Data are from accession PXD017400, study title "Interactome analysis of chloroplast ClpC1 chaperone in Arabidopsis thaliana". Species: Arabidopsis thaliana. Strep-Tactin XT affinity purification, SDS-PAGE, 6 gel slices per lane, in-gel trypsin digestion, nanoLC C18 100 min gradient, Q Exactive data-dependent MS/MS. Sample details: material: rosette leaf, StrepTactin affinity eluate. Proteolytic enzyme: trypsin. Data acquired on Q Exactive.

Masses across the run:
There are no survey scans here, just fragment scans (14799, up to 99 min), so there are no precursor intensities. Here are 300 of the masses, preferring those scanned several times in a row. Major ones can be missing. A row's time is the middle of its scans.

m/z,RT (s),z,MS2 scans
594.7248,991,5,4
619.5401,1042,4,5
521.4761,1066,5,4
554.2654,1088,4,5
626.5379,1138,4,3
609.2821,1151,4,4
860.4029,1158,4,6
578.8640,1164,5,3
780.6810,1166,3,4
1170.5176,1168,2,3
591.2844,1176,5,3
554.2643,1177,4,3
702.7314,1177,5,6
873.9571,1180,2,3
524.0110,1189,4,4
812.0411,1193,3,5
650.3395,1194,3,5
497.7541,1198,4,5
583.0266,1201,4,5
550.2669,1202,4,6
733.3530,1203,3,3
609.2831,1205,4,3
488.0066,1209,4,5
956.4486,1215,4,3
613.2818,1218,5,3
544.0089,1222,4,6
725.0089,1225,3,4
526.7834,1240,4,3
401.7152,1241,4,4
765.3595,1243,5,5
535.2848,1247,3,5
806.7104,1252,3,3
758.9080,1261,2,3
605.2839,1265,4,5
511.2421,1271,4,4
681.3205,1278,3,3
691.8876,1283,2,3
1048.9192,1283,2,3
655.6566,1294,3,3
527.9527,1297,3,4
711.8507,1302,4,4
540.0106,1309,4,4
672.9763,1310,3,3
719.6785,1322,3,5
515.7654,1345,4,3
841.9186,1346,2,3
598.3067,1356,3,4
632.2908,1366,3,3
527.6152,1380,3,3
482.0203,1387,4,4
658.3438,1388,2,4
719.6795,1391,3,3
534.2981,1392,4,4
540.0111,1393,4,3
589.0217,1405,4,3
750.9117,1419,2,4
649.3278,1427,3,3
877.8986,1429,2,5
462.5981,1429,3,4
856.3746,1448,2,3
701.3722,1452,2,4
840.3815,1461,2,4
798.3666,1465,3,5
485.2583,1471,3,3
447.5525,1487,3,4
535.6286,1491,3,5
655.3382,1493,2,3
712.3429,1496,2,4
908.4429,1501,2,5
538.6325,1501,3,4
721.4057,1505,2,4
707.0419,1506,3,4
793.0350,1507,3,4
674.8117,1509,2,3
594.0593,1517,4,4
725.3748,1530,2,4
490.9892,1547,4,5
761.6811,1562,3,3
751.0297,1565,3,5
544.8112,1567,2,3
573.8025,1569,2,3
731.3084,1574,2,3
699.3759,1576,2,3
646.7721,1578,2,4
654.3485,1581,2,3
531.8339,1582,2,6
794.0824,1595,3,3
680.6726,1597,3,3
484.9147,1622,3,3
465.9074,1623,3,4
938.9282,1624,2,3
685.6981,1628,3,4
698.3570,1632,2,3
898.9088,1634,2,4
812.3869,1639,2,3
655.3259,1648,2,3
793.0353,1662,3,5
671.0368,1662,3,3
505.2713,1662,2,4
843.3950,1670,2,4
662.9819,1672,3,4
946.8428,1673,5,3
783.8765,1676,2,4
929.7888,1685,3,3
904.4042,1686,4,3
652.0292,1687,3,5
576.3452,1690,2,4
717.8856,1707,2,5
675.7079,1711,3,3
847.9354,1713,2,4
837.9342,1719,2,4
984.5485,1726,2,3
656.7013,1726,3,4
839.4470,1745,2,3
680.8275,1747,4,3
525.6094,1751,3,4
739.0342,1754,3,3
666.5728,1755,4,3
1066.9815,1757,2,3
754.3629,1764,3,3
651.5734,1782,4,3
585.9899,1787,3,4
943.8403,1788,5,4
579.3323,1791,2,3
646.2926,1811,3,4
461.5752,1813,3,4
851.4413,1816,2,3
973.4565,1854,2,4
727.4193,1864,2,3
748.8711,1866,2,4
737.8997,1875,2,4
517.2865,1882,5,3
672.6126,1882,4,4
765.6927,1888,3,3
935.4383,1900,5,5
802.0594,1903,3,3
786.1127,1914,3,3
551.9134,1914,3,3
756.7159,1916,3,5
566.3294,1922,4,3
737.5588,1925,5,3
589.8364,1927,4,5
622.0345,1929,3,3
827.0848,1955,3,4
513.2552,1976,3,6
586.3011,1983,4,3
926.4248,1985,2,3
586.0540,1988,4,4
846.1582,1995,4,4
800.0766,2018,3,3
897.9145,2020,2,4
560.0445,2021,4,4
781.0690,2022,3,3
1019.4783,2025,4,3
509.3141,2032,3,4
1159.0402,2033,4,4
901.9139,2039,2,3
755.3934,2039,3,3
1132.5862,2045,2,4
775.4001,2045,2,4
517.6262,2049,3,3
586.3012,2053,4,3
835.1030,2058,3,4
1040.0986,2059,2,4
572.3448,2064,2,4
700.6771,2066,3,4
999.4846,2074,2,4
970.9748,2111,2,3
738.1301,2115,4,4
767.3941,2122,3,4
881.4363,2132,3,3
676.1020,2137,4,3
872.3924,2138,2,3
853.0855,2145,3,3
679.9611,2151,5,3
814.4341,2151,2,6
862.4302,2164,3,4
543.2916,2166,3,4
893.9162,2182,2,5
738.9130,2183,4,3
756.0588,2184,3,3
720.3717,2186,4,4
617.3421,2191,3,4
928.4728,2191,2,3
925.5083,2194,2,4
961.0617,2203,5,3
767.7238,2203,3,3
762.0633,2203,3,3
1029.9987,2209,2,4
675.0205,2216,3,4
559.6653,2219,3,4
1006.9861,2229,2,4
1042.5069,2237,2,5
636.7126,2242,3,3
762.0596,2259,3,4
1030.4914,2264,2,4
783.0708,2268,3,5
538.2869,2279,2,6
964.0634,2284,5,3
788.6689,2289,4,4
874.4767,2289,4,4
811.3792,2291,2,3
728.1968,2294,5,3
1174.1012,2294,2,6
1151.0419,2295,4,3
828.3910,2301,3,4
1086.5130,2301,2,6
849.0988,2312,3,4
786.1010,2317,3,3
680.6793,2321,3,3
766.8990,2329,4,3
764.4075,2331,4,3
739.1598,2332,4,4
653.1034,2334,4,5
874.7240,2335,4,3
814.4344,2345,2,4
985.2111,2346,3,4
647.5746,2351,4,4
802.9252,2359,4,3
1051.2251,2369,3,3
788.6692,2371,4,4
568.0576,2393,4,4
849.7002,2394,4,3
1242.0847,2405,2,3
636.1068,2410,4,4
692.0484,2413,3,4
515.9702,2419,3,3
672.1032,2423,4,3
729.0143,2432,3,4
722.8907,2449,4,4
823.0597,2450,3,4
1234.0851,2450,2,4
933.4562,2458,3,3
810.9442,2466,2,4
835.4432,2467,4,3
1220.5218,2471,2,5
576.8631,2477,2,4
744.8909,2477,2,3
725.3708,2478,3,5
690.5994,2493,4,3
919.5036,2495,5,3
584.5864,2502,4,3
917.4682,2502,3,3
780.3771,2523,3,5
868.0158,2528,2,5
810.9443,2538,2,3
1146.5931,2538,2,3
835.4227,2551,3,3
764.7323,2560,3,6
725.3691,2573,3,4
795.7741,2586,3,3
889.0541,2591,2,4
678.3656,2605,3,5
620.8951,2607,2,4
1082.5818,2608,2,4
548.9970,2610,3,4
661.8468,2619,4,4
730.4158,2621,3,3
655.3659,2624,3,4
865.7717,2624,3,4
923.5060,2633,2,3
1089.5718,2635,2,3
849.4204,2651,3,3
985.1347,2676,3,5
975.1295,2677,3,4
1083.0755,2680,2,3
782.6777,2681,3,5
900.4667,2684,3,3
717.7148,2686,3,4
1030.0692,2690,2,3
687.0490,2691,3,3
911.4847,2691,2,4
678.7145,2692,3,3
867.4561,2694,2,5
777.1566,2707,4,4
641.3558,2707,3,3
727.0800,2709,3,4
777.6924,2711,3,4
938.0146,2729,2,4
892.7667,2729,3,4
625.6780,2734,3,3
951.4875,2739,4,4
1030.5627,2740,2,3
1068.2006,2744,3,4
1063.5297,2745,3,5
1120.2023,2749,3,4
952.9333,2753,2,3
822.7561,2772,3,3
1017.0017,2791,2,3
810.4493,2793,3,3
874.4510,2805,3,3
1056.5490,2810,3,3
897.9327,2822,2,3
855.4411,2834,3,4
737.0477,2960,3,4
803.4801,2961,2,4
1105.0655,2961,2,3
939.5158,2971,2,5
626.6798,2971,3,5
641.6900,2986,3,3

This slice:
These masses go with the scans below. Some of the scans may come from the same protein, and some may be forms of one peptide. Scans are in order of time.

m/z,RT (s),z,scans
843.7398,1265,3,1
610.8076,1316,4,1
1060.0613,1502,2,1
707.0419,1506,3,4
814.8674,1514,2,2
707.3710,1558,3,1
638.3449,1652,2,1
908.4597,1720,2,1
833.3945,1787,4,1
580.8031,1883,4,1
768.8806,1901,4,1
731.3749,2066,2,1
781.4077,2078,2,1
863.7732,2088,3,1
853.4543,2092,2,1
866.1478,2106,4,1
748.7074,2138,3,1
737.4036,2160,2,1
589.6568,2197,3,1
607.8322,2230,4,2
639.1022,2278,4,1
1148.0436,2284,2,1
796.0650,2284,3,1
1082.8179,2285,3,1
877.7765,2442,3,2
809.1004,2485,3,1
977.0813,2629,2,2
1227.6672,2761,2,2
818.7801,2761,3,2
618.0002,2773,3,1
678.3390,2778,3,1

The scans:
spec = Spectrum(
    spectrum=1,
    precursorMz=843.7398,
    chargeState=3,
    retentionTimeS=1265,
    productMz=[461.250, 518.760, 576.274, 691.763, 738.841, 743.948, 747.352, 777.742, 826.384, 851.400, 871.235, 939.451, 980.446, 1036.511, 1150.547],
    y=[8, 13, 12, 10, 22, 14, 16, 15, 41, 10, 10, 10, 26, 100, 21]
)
Putative peptide: ANQGLTHEEPSSKNPLSYDTQGR
Certainty: probable, 90%
From: Transcription factor BIM2 (BIM2, Q9CAA4)
What each peak is: 461.250 y4, 576.274 y5, 826.384 y7, 939.451 y8, 1036.511 y9, 518.760 y9++, 1150.547 y10, 851.400 b8, 980.446 b9, 747.352 b14++, 738.841 b14-NH3++

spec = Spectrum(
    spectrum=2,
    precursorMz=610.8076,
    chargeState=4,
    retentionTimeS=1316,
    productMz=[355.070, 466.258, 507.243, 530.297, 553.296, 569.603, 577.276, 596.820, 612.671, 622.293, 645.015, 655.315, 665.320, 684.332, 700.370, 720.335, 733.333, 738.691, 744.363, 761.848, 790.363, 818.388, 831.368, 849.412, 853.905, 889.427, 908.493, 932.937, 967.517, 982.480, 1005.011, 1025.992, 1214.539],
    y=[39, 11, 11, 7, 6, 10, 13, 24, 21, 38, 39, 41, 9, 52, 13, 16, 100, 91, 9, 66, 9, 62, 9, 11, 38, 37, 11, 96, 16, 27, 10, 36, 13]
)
Putative peptide: LIYSVSAALGHNKESHPE[Methyl]C[Carbamidomethyl]SAR
Certainty: uncertain, 60%
Alternative assignments: LIYSVSAALGHNKESHPEC[Carbamidomethyl]SAR[Methyl] [outside chance, 25%]; anything else [outside chance, 15%]
Same sequence; the site is what is uncertain.
From: Histone deacetylase 14, chloroplastic (HDA14, Q941D6)
What each peak is for the leading candidate: 733.333 y6, 1214.539 y10, 761.848 y13++, 818.388 y14++, 853.905 y15++, 569.603 y15+++, 889.427 y16++, 932.937 y17++, 622.293 y17+++, 982.480 y18++, 655.315 y18+++, 1025.992 y19++, 684.332 y19+++, 738.691 y20+++

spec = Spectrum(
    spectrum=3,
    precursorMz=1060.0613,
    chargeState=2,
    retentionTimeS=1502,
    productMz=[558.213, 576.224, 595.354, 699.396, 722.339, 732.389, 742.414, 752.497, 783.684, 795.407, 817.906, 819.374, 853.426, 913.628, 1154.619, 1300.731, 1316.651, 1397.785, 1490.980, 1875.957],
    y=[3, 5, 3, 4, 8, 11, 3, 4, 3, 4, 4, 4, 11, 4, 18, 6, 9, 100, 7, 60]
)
Putative peptide: TSSGSSSKPPSTIVFGNAAVPK
Certainty: probable, 90%
From: Eukaryotic aspartyl protease family protein (F15G16.210, Q9M356)
What each peak is: 1300.731 y13, 1397.785 y14, 699.396 y14++, 722.339 b8, 817.906 b17++, 853.426 b18++, 1875.957 b20, 576.224 b7-H2O

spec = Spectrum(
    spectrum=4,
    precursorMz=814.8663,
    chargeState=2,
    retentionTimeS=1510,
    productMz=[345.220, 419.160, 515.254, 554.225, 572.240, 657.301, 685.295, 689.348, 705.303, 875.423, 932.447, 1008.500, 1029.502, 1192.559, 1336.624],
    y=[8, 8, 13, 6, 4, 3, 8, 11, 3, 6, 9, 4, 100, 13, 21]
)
Putative peptide: YEGSYPGWSQEPTK
Certainty: secure, 99%
From: Transcription factor BIM2 (BIM2, Q9CAA4)
What each peak is: 345.220 y3, 689.348 y6, 875.423 y7, 932.447 y8, 1029.502 y9, 515.254 y9++, 1192.559 y10, 1336.624 y12, 419.160 b4-H2O, 685.295 internal-PGWSQE

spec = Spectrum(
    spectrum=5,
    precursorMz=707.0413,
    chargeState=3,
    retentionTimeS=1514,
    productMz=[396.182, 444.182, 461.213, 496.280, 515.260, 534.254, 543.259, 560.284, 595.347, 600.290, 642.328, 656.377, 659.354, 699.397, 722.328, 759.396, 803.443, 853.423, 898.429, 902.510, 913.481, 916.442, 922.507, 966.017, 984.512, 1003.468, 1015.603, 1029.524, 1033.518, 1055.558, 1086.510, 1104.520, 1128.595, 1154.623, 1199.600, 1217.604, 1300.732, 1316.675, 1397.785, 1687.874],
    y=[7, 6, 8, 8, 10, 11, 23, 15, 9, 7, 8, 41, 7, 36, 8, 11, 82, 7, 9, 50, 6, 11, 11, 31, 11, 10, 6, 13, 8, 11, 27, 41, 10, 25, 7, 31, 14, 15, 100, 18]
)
The same neutral mass as scan 3, in a different charge state and at about the same time. Shared peaks include scan 3's b8, b18++, y13, y14 and y14++.
Putative peptide: TSSGSSSKPPSTIVFGNAAVPK
Certainty: secure, 99%
From: Eukaryotic aspartyl protease family protein (F15G16.210, Q9M356)
What each peak is: 656.377 y7, 803.443 y8, 902.510 y9, 1015.603 y10, 1300.732 y13, 1397.785 y14, 699.397 y14++, 922.507 y19++, 966.017 y20++, 722.328 b8, 916.442 b10, 1003.468 b11, 1104.520 b12, 1217.604 b13, 1316.675 b14, 853.423 b18++, 898.429 b10-H2O, 1086.510 b12-H2O, 1199.600 b13-H2O, 496.280 internal-PPSTI, 595.347 internal-PPSTIV

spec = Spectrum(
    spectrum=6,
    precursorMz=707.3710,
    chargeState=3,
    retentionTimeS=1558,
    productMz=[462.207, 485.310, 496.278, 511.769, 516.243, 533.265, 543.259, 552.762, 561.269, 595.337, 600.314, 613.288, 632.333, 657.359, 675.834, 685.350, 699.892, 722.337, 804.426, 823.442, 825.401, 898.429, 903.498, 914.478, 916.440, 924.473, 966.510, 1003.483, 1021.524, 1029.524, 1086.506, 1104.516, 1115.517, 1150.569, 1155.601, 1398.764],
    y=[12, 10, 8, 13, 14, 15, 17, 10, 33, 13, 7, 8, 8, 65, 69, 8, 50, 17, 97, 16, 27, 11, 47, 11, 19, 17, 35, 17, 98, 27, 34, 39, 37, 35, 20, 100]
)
Against scan 3, this peptide measures about 0.98 Da heavier. Shared peaks include scan 3's b8. Shifted by that mass, divided by the ion's charge: that scan's y14 to 1398.764, y14++ to 699.892.
Putative peptide: TSSGSSSKPPSTIVFGN[Deamidated]AAVPK
Certainty: probable, 85%
Alternative assignments: anything else [outside chance, 15%]
From: Eukaryotic aspartyl protease family protein (F15G16.210, Q9M356)
What each peak is: 485.310 y5, 657.359 y7, 804.426 y8, 903.498 y9, 1398.764 y14, 699.892 y14++, 966.510 y20++, 722.337 b8, 916.440 b10, 1003.483 b11, 1104.516 b12, 552.762 b12++, 914.478 y19-NH3++, 898.429 b10-H2O, 1086.506 b12-H2O, 496.278 internal-PPSTI

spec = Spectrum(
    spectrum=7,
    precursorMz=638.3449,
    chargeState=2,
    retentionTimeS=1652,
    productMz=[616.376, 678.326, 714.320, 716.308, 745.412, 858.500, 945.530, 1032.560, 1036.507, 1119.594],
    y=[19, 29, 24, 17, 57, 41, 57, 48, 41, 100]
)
Putative peptide: GVSSSLEEQLVK
Certainty: secure, 99%
From: At5g45170 (At5g45170, Q6NMA9)
What each peak is: 616.376 y5, 745.412 y6, 858.500 y7, 945.530 y8, 1032.560 y9, 1119.594 y10

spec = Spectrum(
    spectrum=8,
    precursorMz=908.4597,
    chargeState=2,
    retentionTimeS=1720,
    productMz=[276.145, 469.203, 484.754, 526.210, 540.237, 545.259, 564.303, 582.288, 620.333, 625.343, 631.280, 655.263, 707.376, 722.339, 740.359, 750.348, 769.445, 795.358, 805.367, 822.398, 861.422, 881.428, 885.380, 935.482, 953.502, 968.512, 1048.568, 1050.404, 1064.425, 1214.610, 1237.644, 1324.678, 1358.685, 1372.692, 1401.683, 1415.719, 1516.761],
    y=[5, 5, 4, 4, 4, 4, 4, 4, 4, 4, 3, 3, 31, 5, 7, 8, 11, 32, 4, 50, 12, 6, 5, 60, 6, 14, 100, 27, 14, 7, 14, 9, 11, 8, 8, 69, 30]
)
Putative peptide: LDATGN[Ammonia-loss]GGVIIDSGTSVTR
Certainty: outside chance, 35%
Alternative assignments: anything else [favoured, 65%]
From: Eukaryotic aspartyl protease family protein (F15G16.210, Q9M356), if the peptide is right
What each peak is: 620.333 y6, 707.376 y7, 822.398 y8, 935.482 y9, 1048.568 y10, 1358.685 y14, 1415.719 y15, 1516.761 y16, 881.428 b10, 805.367 y8-NH3, 750.348 b9-H2O

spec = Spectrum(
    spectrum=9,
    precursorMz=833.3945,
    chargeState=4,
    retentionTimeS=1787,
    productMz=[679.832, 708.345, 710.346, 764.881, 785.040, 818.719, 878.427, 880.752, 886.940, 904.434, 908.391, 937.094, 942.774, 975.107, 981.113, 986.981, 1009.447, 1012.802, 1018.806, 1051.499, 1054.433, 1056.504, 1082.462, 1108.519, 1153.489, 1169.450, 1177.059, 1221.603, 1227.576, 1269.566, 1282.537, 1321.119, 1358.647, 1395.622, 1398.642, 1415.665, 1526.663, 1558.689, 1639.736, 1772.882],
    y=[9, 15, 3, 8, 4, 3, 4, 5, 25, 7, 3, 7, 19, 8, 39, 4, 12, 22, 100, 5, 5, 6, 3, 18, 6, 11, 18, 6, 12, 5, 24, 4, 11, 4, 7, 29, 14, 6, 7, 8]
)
Putative peptide: YIIDGEWTHNEAEPFIGPNKDGHTNNYAK
Certainty: secure, 99%
From: Phosphoglucan phosphatase DSP4, chloroplastic (DSP4, Q9FEB5)
What each peak is: 710.346 y6, 904.434 y8, 1358.647 y12, 679.832 y12++, 1415.665 y13, 708.345 y13++, 764.881 y14++, 1772.882 y16, 886.940 y16++, 986.981 y18++, 1051.499 y19++, 1108.519 y20++, 1177.059 y21++, 785.040 y21+++, 1227.576 y22++, 818.719 y22+++, 880.752 y23+++, 942.774 y25+++, 981.113 y26+++, 1018.806 y27+++, 1056.504 y28+++, 1558.689 b13, 1398.642 y13-NH3, 878.427 y16-NH3++

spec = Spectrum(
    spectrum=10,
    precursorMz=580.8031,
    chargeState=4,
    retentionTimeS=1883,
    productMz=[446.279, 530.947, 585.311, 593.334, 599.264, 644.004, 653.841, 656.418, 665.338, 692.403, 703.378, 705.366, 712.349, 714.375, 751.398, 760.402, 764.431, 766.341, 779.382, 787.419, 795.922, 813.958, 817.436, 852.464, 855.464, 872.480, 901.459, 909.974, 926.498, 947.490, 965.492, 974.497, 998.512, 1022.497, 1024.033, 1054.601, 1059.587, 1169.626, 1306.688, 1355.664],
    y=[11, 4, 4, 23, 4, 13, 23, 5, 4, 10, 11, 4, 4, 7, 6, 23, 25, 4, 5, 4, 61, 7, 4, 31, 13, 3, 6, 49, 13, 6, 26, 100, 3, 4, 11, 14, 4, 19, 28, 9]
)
Putative peptide: TATVEDIANVHDKAYVFGLEK
Certainty: secure, 99%
From: Histone deacetylase 14, chloroplastic (HDA14, Q941D6)
What each peak is: 593.334 y5, 692.403 y6, 855.464 y7, 926.498 y8, 1054.601 y9, 1169.626 y10, 585.311 y10++, 1306.688 y11, 653.841 y11++, 703.378 y12++, 760.402 y13++, 795.922 y14++, 530.947 y14+++, 852.464 y15++, 909.974 y16++, 974.497 y17++, 1024.033 y18++, 751.398 y13-H2O++, 787.419 y14-NH3++, 901.459 y16-NH3++, 965.492 y17-H2O++, 599.264 b6-H2O, 712.349 b7-H2O

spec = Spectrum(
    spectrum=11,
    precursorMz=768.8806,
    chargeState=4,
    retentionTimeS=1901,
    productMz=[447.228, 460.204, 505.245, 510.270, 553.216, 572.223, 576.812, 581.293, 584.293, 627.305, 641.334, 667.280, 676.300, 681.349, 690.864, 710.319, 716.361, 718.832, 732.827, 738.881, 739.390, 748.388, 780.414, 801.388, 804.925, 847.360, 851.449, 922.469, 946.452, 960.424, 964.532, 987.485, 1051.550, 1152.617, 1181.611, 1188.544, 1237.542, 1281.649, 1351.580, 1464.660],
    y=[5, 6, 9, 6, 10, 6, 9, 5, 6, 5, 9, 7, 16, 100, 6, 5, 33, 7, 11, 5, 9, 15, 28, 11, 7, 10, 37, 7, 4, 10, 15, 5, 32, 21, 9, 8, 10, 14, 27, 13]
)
Putative peptide: FGSNVSGEKDSENIIDVETSLAVPHGGGTR
Certainty: secure, 99%
From: hypothetical protein (AT9943_LOCUS3624, A0A7G2DZW6)
What each peak is: 447.228 y5, 584.293 y6, 681.349 y7, 780.414 y8, 851.449 y9, 964.532 y10, 1051.550 y11, 1152.617 y12, 576.812 y12++, 1281.649 y13, 641.334 y13++, 690.864 y14++, 748.388 y15++, 804.925 y16++, 505.245 b5, 1237.542 b12, 1351.580 b13, 676.300 b13++, 1464.660 b14, 732.827 b14++, 667.280 b13-H2O++, 460.204 internal-EKDS

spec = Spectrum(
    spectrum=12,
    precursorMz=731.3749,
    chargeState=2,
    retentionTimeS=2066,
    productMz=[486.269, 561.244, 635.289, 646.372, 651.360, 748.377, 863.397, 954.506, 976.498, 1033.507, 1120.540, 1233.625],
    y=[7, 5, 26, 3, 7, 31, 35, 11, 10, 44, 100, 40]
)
Putative peptide: VEISGLDIGW[Dioxidation]GQR
Certainty: probable, 85%
Alternative assignments: anything else [outside chance, 15%]
From: Phosphoglucan phosphatase DSP4, chloroplastic (DSP4, Q9FEB5)
What each peak is: 635.289 y5, 748.377 y6, 863.397 y7, 976.498 y8, 1033.507 y9, 1120.540 y10, 1233.625 y11, 561.244 y4-NH3

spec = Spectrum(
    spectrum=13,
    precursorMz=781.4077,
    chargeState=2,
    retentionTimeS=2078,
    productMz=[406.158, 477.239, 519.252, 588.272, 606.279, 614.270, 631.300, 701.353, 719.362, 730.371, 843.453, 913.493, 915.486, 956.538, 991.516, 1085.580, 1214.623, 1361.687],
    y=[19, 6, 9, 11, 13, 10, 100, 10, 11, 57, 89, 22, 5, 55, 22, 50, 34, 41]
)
Putative peptide: TVFEEIIVPC[Carbamidomethyl]AQR
Certainty: secure, 99%
From: Histone deacetylase 14, chloroplastic (HDA14, Q941D6)
What each peak is: 631.300 y5, 730.371 y6, 843.453 y7, 956.538 y8, 1085.580 y9, 1214.623 y10, 1361.687 y11, 477.239 b4, 606.279 b5, 719.362 b6, 614.270 y5-NH3, 588.272 b5-H2O, 701.353 b6-H2O

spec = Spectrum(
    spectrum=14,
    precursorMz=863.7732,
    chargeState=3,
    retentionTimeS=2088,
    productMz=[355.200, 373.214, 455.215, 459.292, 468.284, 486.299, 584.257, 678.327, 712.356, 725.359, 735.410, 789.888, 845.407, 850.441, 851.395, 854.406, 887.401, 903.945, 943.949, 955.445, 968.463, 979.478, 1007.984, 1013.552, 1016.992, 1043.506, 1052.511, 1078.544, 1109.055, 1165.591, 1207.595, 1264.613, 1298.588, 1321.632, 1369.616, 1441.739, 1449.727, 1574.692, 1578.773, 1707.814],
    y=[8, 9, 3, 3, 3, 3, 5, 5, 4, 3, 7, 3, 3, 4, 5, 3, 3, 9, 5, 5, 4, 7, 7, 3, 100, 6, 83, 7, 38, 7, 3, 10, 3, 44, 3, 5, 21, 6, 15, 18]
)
Putative peptide: ASTLIAPEVEEKGGEVEDFEQLAK
Certainty: secure, 99%
From: 5'-adenylylsulfate reductase 2, chloroplastic (APR2, P92981)
What each peak is: 459.292 y4, 735.410 y6, 850.441 y7, 979.478 y8, 1078.544 y9, 1207.595 y10, 1264.613 y11, 1321.632 y12, 1449.727 y13, 725.359 y13++, 1578.773 y14, 789.888 y14++, 1707.814 y15, 854.406 y15++, 903.945 y16++, 968.463 y17++, 1016.992 y18++, 1052.511 y19++, 1109.055 y20++, 1165.591 y21++, 373.214 b4, 486.299 b5, 845.407 y15-H2O++, 1007.984 y18-H2O++, 1043.506 y19-H2O++, 355.200 b4-H2O, 468.284 b5-H2O, 455.215 internal-PEVE, 584.257 internal-PEVEE, 712.356 internal-PEVEEK

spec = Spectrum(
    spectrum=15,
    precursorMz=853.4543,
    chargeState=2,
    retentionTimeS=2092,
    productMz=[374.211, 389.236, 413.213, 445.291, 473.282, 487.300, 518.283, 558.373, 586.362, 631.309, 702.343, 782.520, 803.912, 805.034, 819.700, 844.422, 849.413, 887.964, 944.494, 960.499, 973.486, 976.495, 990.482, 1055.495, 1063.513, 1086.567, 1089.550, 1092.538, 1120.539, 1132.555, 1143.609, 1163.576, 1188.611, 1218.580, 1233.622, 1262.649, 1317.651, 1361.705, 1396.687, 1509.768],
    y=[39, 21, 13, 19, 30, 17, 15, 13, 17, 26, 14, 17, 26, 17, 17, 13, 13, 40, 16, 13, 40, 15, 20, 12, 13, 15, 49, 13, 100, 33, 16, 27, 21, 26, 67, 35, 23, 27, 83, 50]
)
Putative peptide: VPLYIGSTEEVEKLE
Certainty: secure, 99%
From: Fructose-1,6-bisphosphatase 1, chloroplastic (CFBP1, P25851)
What each peak is: 389.236 y3, 518.283 y4, 976.495 y8, 1063.513 y9, 1120.539 y10, 1233.622 y11, 1396.687 y12, 1509.768 y13, 803.912 y14++, 473.282 b4, 586.362 b5, 960.499 b9, 1089.550 b10, 1188.611 b11, 1317.651 b12, 374.211 internal-PLY

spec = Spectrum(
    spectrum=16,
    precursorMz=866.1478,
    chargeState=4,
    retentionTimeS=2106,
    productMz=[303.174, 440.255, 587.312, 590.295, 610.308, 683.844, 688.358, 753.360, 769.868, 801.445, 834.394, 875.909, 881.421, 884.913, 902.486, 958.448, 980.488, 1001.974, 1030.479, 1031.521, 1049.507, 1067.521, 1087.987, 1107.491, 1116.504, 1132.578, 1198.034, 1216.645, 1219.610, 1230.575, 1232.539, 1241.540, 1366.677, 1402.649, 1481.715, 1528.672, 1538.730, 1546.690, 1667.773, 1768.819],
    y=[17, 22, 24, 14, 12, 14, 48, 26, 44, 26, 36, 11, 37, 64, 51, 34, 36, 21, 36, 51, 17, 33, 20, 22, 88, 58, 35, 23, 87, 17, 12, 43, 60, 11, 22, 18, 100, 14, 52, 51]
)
Putative peptide: SKTC[Carbamidomethyl]LYQVSYGDGSFTEGDFSTETLTFHGAR
Certainty: secure, 99%
From: Eukaryotic aspartyl protease family protein (F15G16.210, Q9M356)
What each peak is: 303.174 y3, 587.312 y5, 688.358 y6, 801.445 y7, 902.486 y8, 1031.521 y9, 1132.578 y10, 1219.610 y11, 610.308 y11++, 1366.677 y12, 683.844 y12++, 1481.715 y13, 1538.730 y14, 769.868 y14++, 1667.773 y15, 834.394 y15++, 1768.819 y16, 884.913 y16++, 958.448 y17++, 1001.974 y18++, 1030.479 y19++, 1087.987 y20++, 1116.504 y21++, 1198.034 y22++, 1241.540 y23++, 590.295 b5, 753.360 b6, 881.421 b7, 980.488 b8, 1067.521 b9, 1230.575 b10, 1402.649 b12, 1546.690 b14, 875.909 y16-H2O++, 1107.491 y21-H2O++, 1232.539 y23-H2O++, 1049.507 b9-H2O, 1528.672 b14-H2O

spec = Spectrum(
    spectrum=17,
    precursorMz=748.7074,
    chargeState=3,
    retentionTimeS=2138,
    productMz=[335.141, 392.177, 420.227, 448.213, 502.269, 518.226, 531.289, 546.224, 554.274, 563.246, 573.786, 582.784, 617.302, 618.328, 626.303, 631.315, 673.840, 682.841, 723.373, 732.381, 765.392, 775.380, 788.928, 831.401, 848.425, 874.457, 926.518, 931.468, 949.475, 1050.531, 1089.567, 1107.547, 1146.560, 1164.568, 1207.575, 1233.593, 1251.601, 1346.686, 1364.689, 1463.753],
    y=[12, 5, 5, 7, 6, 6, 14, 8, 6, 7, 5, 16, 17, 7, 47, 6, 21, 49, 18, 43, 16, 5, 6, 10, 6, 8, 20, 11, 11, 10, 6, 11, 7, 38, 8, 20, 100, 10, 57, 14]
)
Putative peptide: unknown

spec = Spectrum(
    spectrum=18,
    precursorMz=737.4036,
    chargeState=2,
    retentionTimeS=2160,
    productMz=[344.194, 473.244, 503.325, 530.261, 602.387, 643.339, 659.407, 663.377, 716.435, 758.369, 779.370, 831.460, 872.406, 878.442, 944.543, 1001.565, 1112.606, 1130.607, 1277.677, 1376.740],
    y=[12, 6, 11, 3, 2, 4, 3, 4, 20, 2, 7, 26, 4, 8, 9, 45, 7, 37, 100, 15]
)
Putative peptide: PVFEGLDGGVGSLVK
Certainty: secure, 99%
From: 5'-adenylylsulfate reductase 2, chloroplastic (APR2, P92981) (or a close relative)
What each peak is: 503.325 y5, 602.387 y6, 659.407 y7, 716.435 y8, 831.460 y9, 944.543 y10, 1001.565 y11, 1130.607 y12, 1277.677 y13, 1376.740 y14, 344.194 b3, 473.244 b4, 530.261 b5, 643.339 b6, 758.369 b7, 872.406 b9, 1112.606 y12-H2O

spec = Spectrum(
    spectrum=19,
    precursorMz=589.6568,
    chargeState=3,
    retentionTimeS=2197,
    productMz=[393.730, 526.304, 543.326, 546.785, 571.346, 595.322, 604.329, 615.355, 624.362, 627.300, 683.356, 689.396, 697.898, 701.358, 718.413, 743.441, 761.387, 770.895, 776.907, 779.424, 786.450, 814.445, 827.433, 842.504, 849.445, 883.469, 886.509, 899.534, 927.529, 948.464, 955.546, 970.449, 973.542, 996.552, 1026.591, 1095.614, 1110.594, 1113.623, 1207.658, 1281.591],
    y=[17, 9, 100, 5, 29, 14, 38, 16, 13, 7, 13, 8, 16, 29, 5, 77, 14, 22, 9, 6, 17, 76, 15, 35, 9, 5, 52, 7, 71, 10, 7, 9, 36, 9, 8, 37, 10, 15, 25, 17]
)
Putative peptide: LLDAFPHSPAFPVDLK
Certainty: secure, 99%
From: RmlD-like substrate binding domain-containing protein (C24_LOCUS16697, A0A5S9XNN3)
What each peak is: 571.346 y5, 718.413 y6, 886.509 y8, 973.542 y9, 1110.594 y10, 1207.658 y11, 604.329 y11++, 770.895 y14++, 827.433 y15++, 595.322 y11-H2O++
Likely co-fragmented peptide: TGGRIESILVSLPLSAR/3 at m/z 590.35, with 543.326 y5, 701.358 b7, 743.441 y7, 814.445 b8, 927.529 b9, 1026.591 b10, 1113.623 b11

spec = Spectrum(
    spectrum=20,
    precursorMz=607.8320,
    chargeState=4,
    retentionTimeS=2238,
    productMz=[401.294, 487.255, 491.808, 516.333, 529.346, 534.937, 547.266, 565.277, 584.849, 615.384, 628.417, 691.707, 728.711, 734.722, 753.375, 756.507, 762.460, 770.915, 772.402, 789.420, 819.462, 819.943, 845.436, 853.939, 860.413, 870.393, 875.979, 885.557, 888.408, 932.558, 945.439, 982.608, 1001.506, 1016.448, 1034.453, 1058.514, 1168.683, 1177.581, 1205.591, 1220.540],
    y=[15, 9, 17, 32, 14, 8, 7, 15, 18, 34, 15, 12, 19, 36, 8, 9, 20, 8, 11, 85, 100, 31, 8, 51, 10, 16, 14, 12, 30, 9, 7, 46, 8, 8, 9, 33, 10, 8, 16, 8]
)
Putative peptide: LIEGAGHLPQEDWPEKVVAALR
Certainty: secure, 99%
From: hypothetical protein (At1g52510, A0A178W824)
What each peak is: 529.346 y5, 628.417 y6, 756.507 y7, 885.557 y8, 982.608 y9, 491.808 y9++, 1168.683 y10, 584.849 y10++, 770.915 y13++, 875.979 y15++, 691.707 y19+++, 734.722 y20+++, 772.402 y21+++
Likely co-fragmented peptide: LEGDRESTLGFVDLLR/3 at m/z 607.33, with 615.384 y5, 888.408 b8, 932.558 y8, 1058.514 b10, 1205.591 b11

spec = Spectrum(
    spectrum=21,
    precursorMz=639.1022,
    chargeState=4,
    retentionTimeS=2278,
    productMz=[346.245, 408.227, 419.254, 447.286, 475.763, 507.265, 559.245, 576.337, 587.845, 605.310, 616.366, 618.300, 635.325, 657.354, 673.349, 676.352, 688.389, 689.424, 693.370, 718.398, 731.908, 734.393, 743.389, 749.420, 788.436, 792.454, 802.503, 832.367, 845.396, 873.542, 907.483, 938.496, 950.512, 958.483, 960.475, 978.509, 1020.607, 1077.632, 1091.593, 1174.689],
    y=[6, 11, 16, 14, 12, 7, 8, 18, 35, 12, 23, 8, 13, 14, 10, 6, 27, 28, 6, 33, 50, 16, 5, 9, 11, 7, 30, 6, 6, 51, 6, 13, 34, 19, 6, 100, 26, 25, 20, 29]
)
Putative peptide: ADVYRLPYLSSGGPGFALLETAKK
Certainty: secure, 99%
From: hypothetical protein (At1g52510, A0A178W824)
What each peak is: 346.245 y3, 447.286 y4, 576.337 y5, 689.424 y6, 802.503 y7, 873.542 y8, 1020.607 y9, 1077.632 y10, 1174.689 y11, 587.845 y11++, 616.366 y12++, 688.389 y14++, 731.908 y15++, 788.436 y16++, 605.310 b5, 718.398 b6, 408.227 b7++, 978.509 b8, 1091.593 b9, 960.475 b8-H2O, 950.512 a8

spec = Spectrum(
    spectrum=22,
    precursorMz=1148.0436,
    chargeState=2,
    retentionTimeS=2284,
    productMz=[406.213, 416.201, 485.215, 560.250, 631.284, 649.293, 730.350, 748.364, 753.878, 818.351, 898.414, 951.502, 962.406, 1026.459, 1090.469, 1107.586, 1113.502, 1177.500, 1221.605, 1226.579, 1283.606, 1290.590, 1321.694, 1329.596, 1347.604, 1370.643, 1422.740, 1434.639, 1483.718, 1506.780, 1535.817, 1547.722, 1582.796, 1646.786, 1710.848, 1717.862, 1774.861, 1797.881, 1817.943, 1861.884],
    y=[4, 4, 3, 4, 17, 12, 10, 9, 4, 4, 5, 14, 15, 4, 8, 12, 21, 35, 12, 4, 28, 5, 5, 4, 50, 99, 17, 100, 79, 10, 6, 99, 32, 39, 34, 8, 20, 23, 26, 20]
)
Putative peptide: TAGGFSGAVISGLSQGSGEYFM[Oxidation]R
Certainty: secure, 99%
From: Eukaryotic aspartyl protease family protein (F15G16.210, Q9M356)
What each peak is: 818.351 y6, 962.406 y8, 1090.469 y9, 1177.500 y10, 1290.590 y11, 1347.604 y12, 1434.639 y13, 1547.722 y14, 1646.786 y15, 1774.861 y17, 1861.884 y18, 649.293 b8, 748.364 b9, 898.414 y8-CH4SO, 1113.502 y10-CH4SO, 1226.579 y11-CH4SO, 1283.606 y12-CH4SO, 1329.596 y12-H2O, 1370.643 y13-CH4SO, 1483.718 y14-CH4SO, 1582.796 y15-CH4SO, 1710.848 y17-CH4SO, 1797.881 y18-CH4SO, 560.250 b7-H2O, 631.284 b8-H2O, 730.350 b9-H2O

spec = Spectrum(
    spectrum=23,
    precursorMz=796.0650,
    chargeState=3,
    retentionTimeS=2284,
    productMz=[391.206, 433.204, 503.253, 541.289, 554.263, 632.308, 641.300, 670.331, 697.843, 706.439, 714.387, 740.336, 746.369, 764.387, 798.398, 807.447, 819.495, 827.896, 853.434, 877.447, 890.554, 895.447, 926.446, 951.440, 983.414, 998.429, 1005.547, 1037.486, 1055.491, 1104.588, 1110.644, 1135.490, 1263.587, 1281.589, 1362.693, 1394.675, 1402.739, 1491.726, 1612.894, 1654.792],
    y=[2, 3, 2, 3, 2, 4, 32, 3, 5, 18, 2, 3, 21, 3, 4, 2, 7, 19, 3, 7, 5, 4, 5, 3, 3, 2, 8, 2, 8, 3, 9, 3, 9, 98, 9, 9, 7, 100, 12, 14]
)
Putative peptide: VTLFGDVYPLPEEQQEWAHK
Certainty: secure, 99%
From: hypothetical protein (AT9943_LOCUS3624, A0A7G2DZW6)
What each peak is: 541.289 y4, 670.331 y5, 798.398 y6, 926.446 y7, 1055.491 y8, 1281.589 y10, 641.300 y10++, 1394.675 y11, 697.843 y11++, 1491.726 y12, 746.369 y12++, 1654.792 y13, 827.896 y13++, 895.447 b8, 1037.486 y8-H2O, 1263.587 y10-H2O, 714.387 b7-H2O

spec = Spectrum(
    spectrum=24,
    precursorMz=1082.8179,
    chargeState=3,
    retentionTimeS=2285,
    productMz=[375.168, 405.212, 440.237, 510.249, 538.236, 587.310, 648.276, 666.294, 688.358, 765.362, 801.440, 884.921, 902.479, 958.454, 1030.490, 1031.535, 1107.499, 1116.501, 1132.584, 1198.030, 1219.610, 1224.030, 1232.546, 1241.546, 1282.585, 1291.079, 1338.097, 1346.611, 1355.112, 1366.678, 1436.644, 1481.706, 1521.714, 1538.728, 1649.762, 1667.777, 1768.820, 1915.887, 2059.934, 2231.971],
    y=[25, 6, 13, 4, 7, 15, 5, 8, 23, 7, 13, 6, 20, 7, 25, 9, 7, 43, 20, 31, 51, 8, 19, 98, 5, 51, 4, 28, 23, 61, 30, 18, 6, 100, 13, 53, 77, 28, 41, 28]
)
Against scan 16, this peptide measures about 215.13 Da lighter. The peaks in common include scan 16's y14, y15, y16, y16++, y17++, y21++, y22++ and y23++. Shifted by that mass: scan 16's b5 to 375.168 (b3 here), b6 to 538.236 (b4 here), b7 to 666.294 (b5 here), b8 to 765.362 (b6 here).
Putative peptide: TC[Carbamidomethyl]LYQVSYGDGSFTEGDFSTETLTFHGAR
Certainty: secure, 99%
From: Eukaryotic aspartyl protease family protein (F15G16.210, Q9M356)
What each peak is: 440.237 y4, 587.310 y5, 688.358 y6, 801.440 y7, 902.479 y8, 1031.535 y9, 1132.584 y10, 1219.610 y11, 1366.678 y12, 1481.706 y13, 1538.728 y14, 1667.777 y15, 1768.820 y16, 884.921 y16++, 1915.887 y17, 958.454 y17++, 2059.934 y19, 2231.971 y21, 1116.501 y21++, 1198.030 y22++, 1241.546 y23++, 1291.079 y24++, 1355.112 y25++, 1436.644 y26++, 375.168 b3, 538.236 b4, 666.294 b5, 765.362 b6, 1521.714 y14-NH3, 1649.762 y15-H2O, 1107.499 y21-H2O++, 1232.546 y23-H2O++, 1346.611 y25-NH3++, 648.276 b5-H2O, 405.212 internal-LYQ

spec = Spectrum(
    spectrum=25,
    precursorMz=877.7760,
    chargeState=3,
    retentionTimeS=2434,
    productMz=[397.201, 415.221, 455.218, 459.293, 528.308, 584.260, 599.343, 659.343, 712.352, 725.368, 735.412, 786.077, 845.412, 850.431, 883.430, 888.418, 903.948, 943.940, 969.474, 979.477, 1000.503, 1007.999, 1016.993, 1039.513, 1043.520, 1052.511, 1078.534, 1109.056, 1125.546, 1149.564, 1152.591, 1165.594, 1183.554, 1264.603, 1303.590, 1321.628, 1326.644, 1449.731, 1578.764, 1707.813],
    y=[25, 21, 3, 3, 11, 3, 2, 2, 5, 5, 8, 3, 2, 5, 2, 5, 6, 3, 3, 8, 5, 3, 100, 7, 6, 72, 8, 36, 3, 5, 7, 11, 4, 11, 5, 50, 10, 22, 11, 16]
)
Against scan 14, this peptide measures about 42.01 Da heavier. The peaks in common include scan 14's y13++, y14, y15, y16++, y18++, y19++, y20++ and y21++. Moved by the same mass: that scan's b4 to 415.221, b5 to 528.308.
Putative peptide: [Acetyl]-ASTLIAPEVEEKGGEVEDFEQLAK
Certainty: favoured, 70%
Alternative assignments: anything else [outside chance, 30%]
From: 5'-adenylylsulfate reductase 2, chloroplastic (APR2, P92981), if the peptide is right
What each peak is: 459.293 y4, 735.412 y6, 850.431 y7, 979.477 y8, 1078.534 y9, 1264.603 y11, 1321.628 y12, 1449.731 y13, 725.368 y13++, 1578.764 y14, 1707.813 y15, 903.948 y16++, 1016.993 y18++, 1052.511 y19++, 1109.056 y20++, 1165.594 y21++, 415.221 b4, 528.308 b5, 599.343 b6, 845.412 y15-H2O++, 1007.999 y18-H2O++, 1043.520 y19-H2O++, 455.218 internal-PEVE, 584.260 internal-PEVEE, 712.352 internal-PEVEEK

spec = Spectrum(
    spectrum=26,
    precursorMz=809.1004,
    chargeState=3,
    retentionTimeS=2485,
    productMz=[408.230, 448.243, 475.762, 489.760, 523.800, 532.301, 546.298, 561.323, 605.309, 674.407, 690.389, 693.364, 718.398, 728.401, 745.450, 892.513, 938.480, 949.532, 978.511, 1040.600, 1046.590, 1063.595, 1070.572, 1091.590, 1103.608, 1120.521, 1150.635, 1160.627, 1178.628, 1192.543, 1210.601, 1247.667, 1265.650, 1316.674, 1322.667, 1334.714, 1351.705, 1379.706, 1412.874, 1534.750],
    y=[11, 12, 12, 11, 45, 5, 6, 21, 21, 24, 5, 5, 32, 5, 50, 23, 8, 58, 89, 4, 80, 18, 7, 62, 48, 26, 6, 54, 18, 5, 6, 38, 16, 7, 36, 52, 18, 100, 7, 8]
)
Compared with scan 21, the neutral mass is about 128.10 Da lighter. Shared peaks include that scan's b5, b6, b7++, b8 and b9. Shifted by that mass: scan 21's y5 to 448.243 (y4 here), y6 to 561.323 (y5 here), y7 to 674.407 (y6 here), y8 to 745.450 (y7 here), y9 to 892.513 (y8 here).
Putative peptide: ADVYRLPYLSSGGPGFALLETAK
Certainty: secure, 99%
From: hypothetical protein (At1g52510, A0A178W824)
What each peak is: 448.243 y4, 561.323 y5, 674.407 y6, 745.450 y7, 892.513 y8, 949.532 y9, 1046.590 y10, 523.800 y10++, 1103.608 y11, 1160.627 y12, 1247.667 y13, 1334.714 y14, 1070.572 y20++, 605.309 b5, 718.398 b6, 408.230 b7++, 978.511 b8, 489.760 b8++, 1091.590 b9, 546.298 b9++, 1178.628 b10, 1265.650 b11, 1322.667 b12, 1379.706 b13, 1316.674 y14-H2O, 1063.595 a9, 1150.635 a10, 1351.705 a13

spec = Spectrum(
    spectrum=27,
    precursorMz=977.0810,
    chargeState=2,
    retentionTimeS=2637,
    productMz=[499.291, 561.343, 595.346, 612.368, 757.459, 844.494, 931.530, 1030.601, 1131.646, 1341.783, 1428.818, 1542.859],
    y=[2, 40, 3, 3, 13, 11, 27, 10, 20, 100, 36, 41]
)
Putative peptide: LAILNSPLTVSSPVPGLFK
Certainty: secure, 99%
From: hypothetical protein (At1g52510, A0A178W824)
What each peak is: 561.343 y5, 757.459 y7, 844.494 y8, 931.530 y9, 1030.601 y10, 1131.646 y11, 1341.783 y13, 1428.818 y14, 1542.859 y15, 612.368 b6, 595.346 b6-NH3

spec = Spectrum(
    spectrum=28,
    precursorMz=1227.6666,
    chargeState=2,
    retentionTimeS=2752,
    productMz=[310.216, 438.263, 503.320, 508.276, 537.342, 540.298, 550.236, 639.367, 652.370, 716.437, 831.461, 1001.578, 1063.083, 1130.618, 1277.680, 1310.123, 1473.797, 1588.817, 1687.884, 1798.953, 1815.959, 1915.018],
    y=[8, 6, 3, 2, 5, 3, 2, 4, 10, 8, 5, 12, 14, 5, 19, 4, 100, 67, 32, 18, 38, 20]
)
Compared with scan 18, this peptide measures about 980.53 Da heavier. Recurring here: that scan's y5, y8, y9, y11, y12 and y13.
Putative peptide: SEIPIVQVDPVFEGLDGGVGSLVK
Certainty: secure, 99%
From: 5'-adenylylsulfate reductase 2, chloroplastic (APR2, P92981)
What each peak is: 503.320 y5, 716.437 y8, 831.461 y9, 1001.578 y11, 1130.618 y12, 1277.680 y13, 1473.797 y15, 1588.817 y16, 1687.884 y17, 1815.959 y18, 1915.018 y19, 1063.083 y21++, 540.298 b5, 639.367 b6, 1798.953 y18-NH3, 310.216 internal-PIV, 537.342 internal-PIVQV, 652.370 internal-PIVQVD

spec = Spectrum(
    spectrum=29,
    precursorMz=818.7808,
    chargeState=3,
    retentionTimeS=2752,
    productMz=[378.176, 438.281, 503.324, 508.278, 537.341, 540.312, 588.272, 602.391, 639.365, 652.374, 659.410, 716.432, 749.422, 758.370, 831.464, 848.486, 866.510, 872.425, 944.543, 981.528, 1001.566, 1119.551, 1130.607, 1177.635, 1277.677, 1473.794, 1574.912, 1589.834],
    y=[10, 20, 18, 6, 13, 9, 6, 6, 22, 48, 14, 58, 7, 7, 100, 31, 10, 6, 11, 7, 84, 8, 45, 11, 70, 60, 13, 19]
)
Same neutral mass as scan 28, in a different charge state and at about the same time. Shared peaks include that scan's b6, y5, y8, y9, y11, y12, y13 and y15.
Putative peptide: SEIPIVQVDPVFEGLDGGVGSLVK
Certainty: secure, 99%
From: 5'-adenylylsulfate reductase 2, chloroplastic (APR2, P92981)
What each peak is: 503.324 y5, 602.391 y6, 659.410 y7, 716.432 y8, 831.464 y9, 944.543 y10, 1001.566 y11, 1130.607 y12, 1277.677 y13, 1473.794 y15, 540.312 b5, 639.365 b6, 866.510 b8, 981.528 b9, 1177.635 b11, 749.422 b7-H2O, 848.486 b8-H2O, 537.341 internal-PIVQV

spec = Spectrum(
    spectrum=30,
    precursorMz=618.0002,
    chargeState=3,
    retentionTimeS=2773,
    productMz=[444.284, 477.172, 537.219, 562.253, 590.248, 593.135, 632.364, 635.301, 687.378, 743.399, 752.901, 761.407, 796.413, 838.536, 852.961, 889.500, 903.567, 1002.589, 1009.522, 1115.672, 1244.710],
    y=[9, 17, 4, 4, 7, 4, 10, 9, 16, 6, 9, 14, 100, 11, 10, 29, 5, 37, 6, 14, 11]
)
Putative peptide: FISMEEIIKEGVESLK
Certainty: secure, 99%
From: NAD-dependent epimerase/dehydratase domain-containing protein (At5g58490, A0A178UP34)
What each peak is: 632.364 y6, 761.407 y7, 889.500 y8, 1002.589 y9, 1115.672 y10, 1244.710 y11, 687.378 y12++, 752.901 y13++, 796.413 y14++, 852.961 y15++, 743.399 y7-H2O

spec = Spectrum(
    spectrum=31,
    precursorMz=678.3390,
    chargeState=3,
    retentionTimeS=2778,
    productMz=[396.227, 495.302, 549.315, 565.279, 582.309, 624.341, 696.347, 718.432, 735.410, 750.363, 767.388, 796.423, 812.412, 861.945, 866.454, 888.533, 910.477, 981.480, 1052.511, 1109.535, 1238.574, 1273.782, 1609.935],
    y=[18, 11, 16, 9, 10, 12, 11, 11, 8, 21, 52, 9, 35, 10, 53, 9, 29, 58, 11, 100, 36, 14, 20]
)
Putative peptide: WNPLANVEGADVW[Dioxidation]NFLR
Certainty: probable, 90%
From: 5'-adenylylsulfate reductase 2, chloroplastic (APR2, P92981)
What each peak is: 549.315 y4, 767.388 y5, 866.454 y6, 1109.535 y9, 1238.574 y10, 582.309 b5, 696.347 b6, 981.480 b9, 1052.511 b10, 750.363 y5-NH3, 565.279 b5-NH3, 396.227 internal-NPLA

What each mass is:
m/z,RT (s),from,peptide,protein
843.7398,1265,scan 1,ANQGLTHEEPSSKNPLSYDTQGR,BIM2
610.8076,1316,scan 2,LIYSVSAALGHNKESHPE[Methyl]C[Carbamidomethyl]SAR (site uncertain),HDA14
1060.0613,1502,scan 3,TSSGSSSKPPSTIVFGNAAVPK,F15G16.210
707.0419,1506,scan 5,TSSGSSSKPPSTIVFGNAAVPK,F15G16.210
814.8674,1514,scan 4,YEGSYPGWSQEPTK,BIM2
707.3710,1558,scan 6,TSSGSSSKPPSTIVFGN[Deamidated]AAVPK,F15G16.210
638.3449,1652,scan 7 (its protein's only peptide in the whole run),GVSSSLEEQLVK,At5g45170 (Q6NMA9) (rests on one peptide)
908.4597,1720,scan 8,LDATGN[Ammonia-loss]GGVIIDSGTSVTR (only a guess),"F15G16.210, if the peptide is right"
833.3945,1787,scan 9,YIIDGEWTHNEAEPFIGPNKDGHTNNYAK,DSP4
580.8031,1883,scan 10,TATVEDIANVHDKAYVFGLEK,HDA14
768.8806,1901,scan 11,FGSNVSGEKDSENIIDVETSLAVPHGGGTR,hypothetical protein (A0A7G2DZW6)
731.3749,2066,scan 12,VEISGLDIGW[Dioxidation]GQR,DSP4
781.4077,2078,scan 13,TVFEEIIVPC[Carbamidomethyl]AQR,HDA14
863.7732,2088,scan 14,ASTLIAPEVEEKGGEVEDFEQLAK,APR2
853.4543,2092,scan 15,VPLYIGSTEEVEKLE,CFBP1
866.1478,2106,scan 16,SKTC[Carbamidomethyl]LYQVSYGDGSFTEGDFSTETLTFHGAR,F15G16.210
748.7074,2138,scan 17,unknown,-
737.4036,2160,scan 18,PVFEGLDGGVGSLVK,APR2 (or a close relative)
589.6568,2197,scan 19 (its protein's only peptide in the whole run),LLDAFPHSPAFPVDLK,RmlD-like substrate binding domain-containing protein (A0A5S9XNN3) (rests on one peptide)
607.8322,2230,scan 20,LIEGAGHLPQEDWPEKVVAALR,hypothetical protein (A0A178W824)
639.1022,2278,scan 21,ADVYRLPYLSSGGPGFALLETAKK,hypothetical protein (A0A178W824)
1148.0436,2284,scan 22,TAGGFSGAVISGLSQGSGEYFM[Oxidation]R,F15G16.210
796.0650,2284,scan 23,VTLFGDVYPLPEEQQEWAHK,hypothetical protein (A0A7G2DZW6)
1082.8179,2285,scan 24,TC[Carbamidomethyl]LYQVSYGDGSFTEGDFSTETLTFHGAR,F15G16.210
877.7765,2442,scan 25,[Acetyl]-ASTLIAPEVEEKGGEVEDFEQLAK (uncertain),"APR2, if the peptide is right"
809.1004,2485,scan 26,ADVYRLPYLSSGGPGFALLETAK,hypothetical protein (A0A178W824)
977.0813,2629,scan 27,LAILNSPLTVSSPVPGLFK,hypothetical protein (A0A178W824)
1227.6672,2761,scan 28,SEIPIVQVDPVFEGLDGGVGSLVK,APR2
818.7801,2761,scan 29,SEIPIVQVDPVFEGLDGGVGSLVK,APR2
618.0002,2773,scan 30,FISMEEIIKEGVESLK,NAD-dependent epimerase/dehydratase domain-containing protein (A0A178UP34)
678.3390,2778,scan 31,WNPLANVEGADVW[Dioxidation]NFLR,APR2

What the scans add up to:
- Scans 1 and 4: 2 peptides of Transcription factor BIM2 (BIM2, Q9CAA4). These scans cover residues 102-115 and 271-293 of its 311 residues.
- Scans 2, 10 and 13: 3 peptides of Histone deacetylase 14, chloroplastic (HDA14, Q941D6). These scans cover residues 65-86, 116-136 and 301-313 of its 423 residues.
- Scans 3, 5, 6, 16, 22 and 24: 4 peptides of Eukaryotic aspartyl protease family protein (F15G16.210, Q9M356). These scans cover residues 116-138, 209-239 and 291-312 of its 483 residues. Scan 8 may belong here too.
- Scans 9 and 12: 2 peptides of Phosphoglucan phosphatase DSP4, chloroplastic (DSP4, Q9FEB5). These scans cover residues 269-281 and 308-336 of its 379 residues.
- Scans 11 and 23: 2 peptides of hypothetical protein (AT9943_LOCUS3624, A0A7G2DZW6). These scans cover residues 94-123 and 230-249 of its 893 residues.
- Scans 14, 18, 28, 29 and 31: 4 peptides of 5'-adenylylsulfate reductase 2, chloroplastic (APR2, P92981). These scans cover residues 67-90 and 227-267 of its 454 residues. 1 of the peptides could also come from a close relative. Scan 25 may belong here too.
- Scans 20, 21, 26 and 27: 4 peptides of hypothetical protein (At1g52510, A0A178W824). These scans cover residues 226-244, 279-302 and 356-377 of its 380 residues.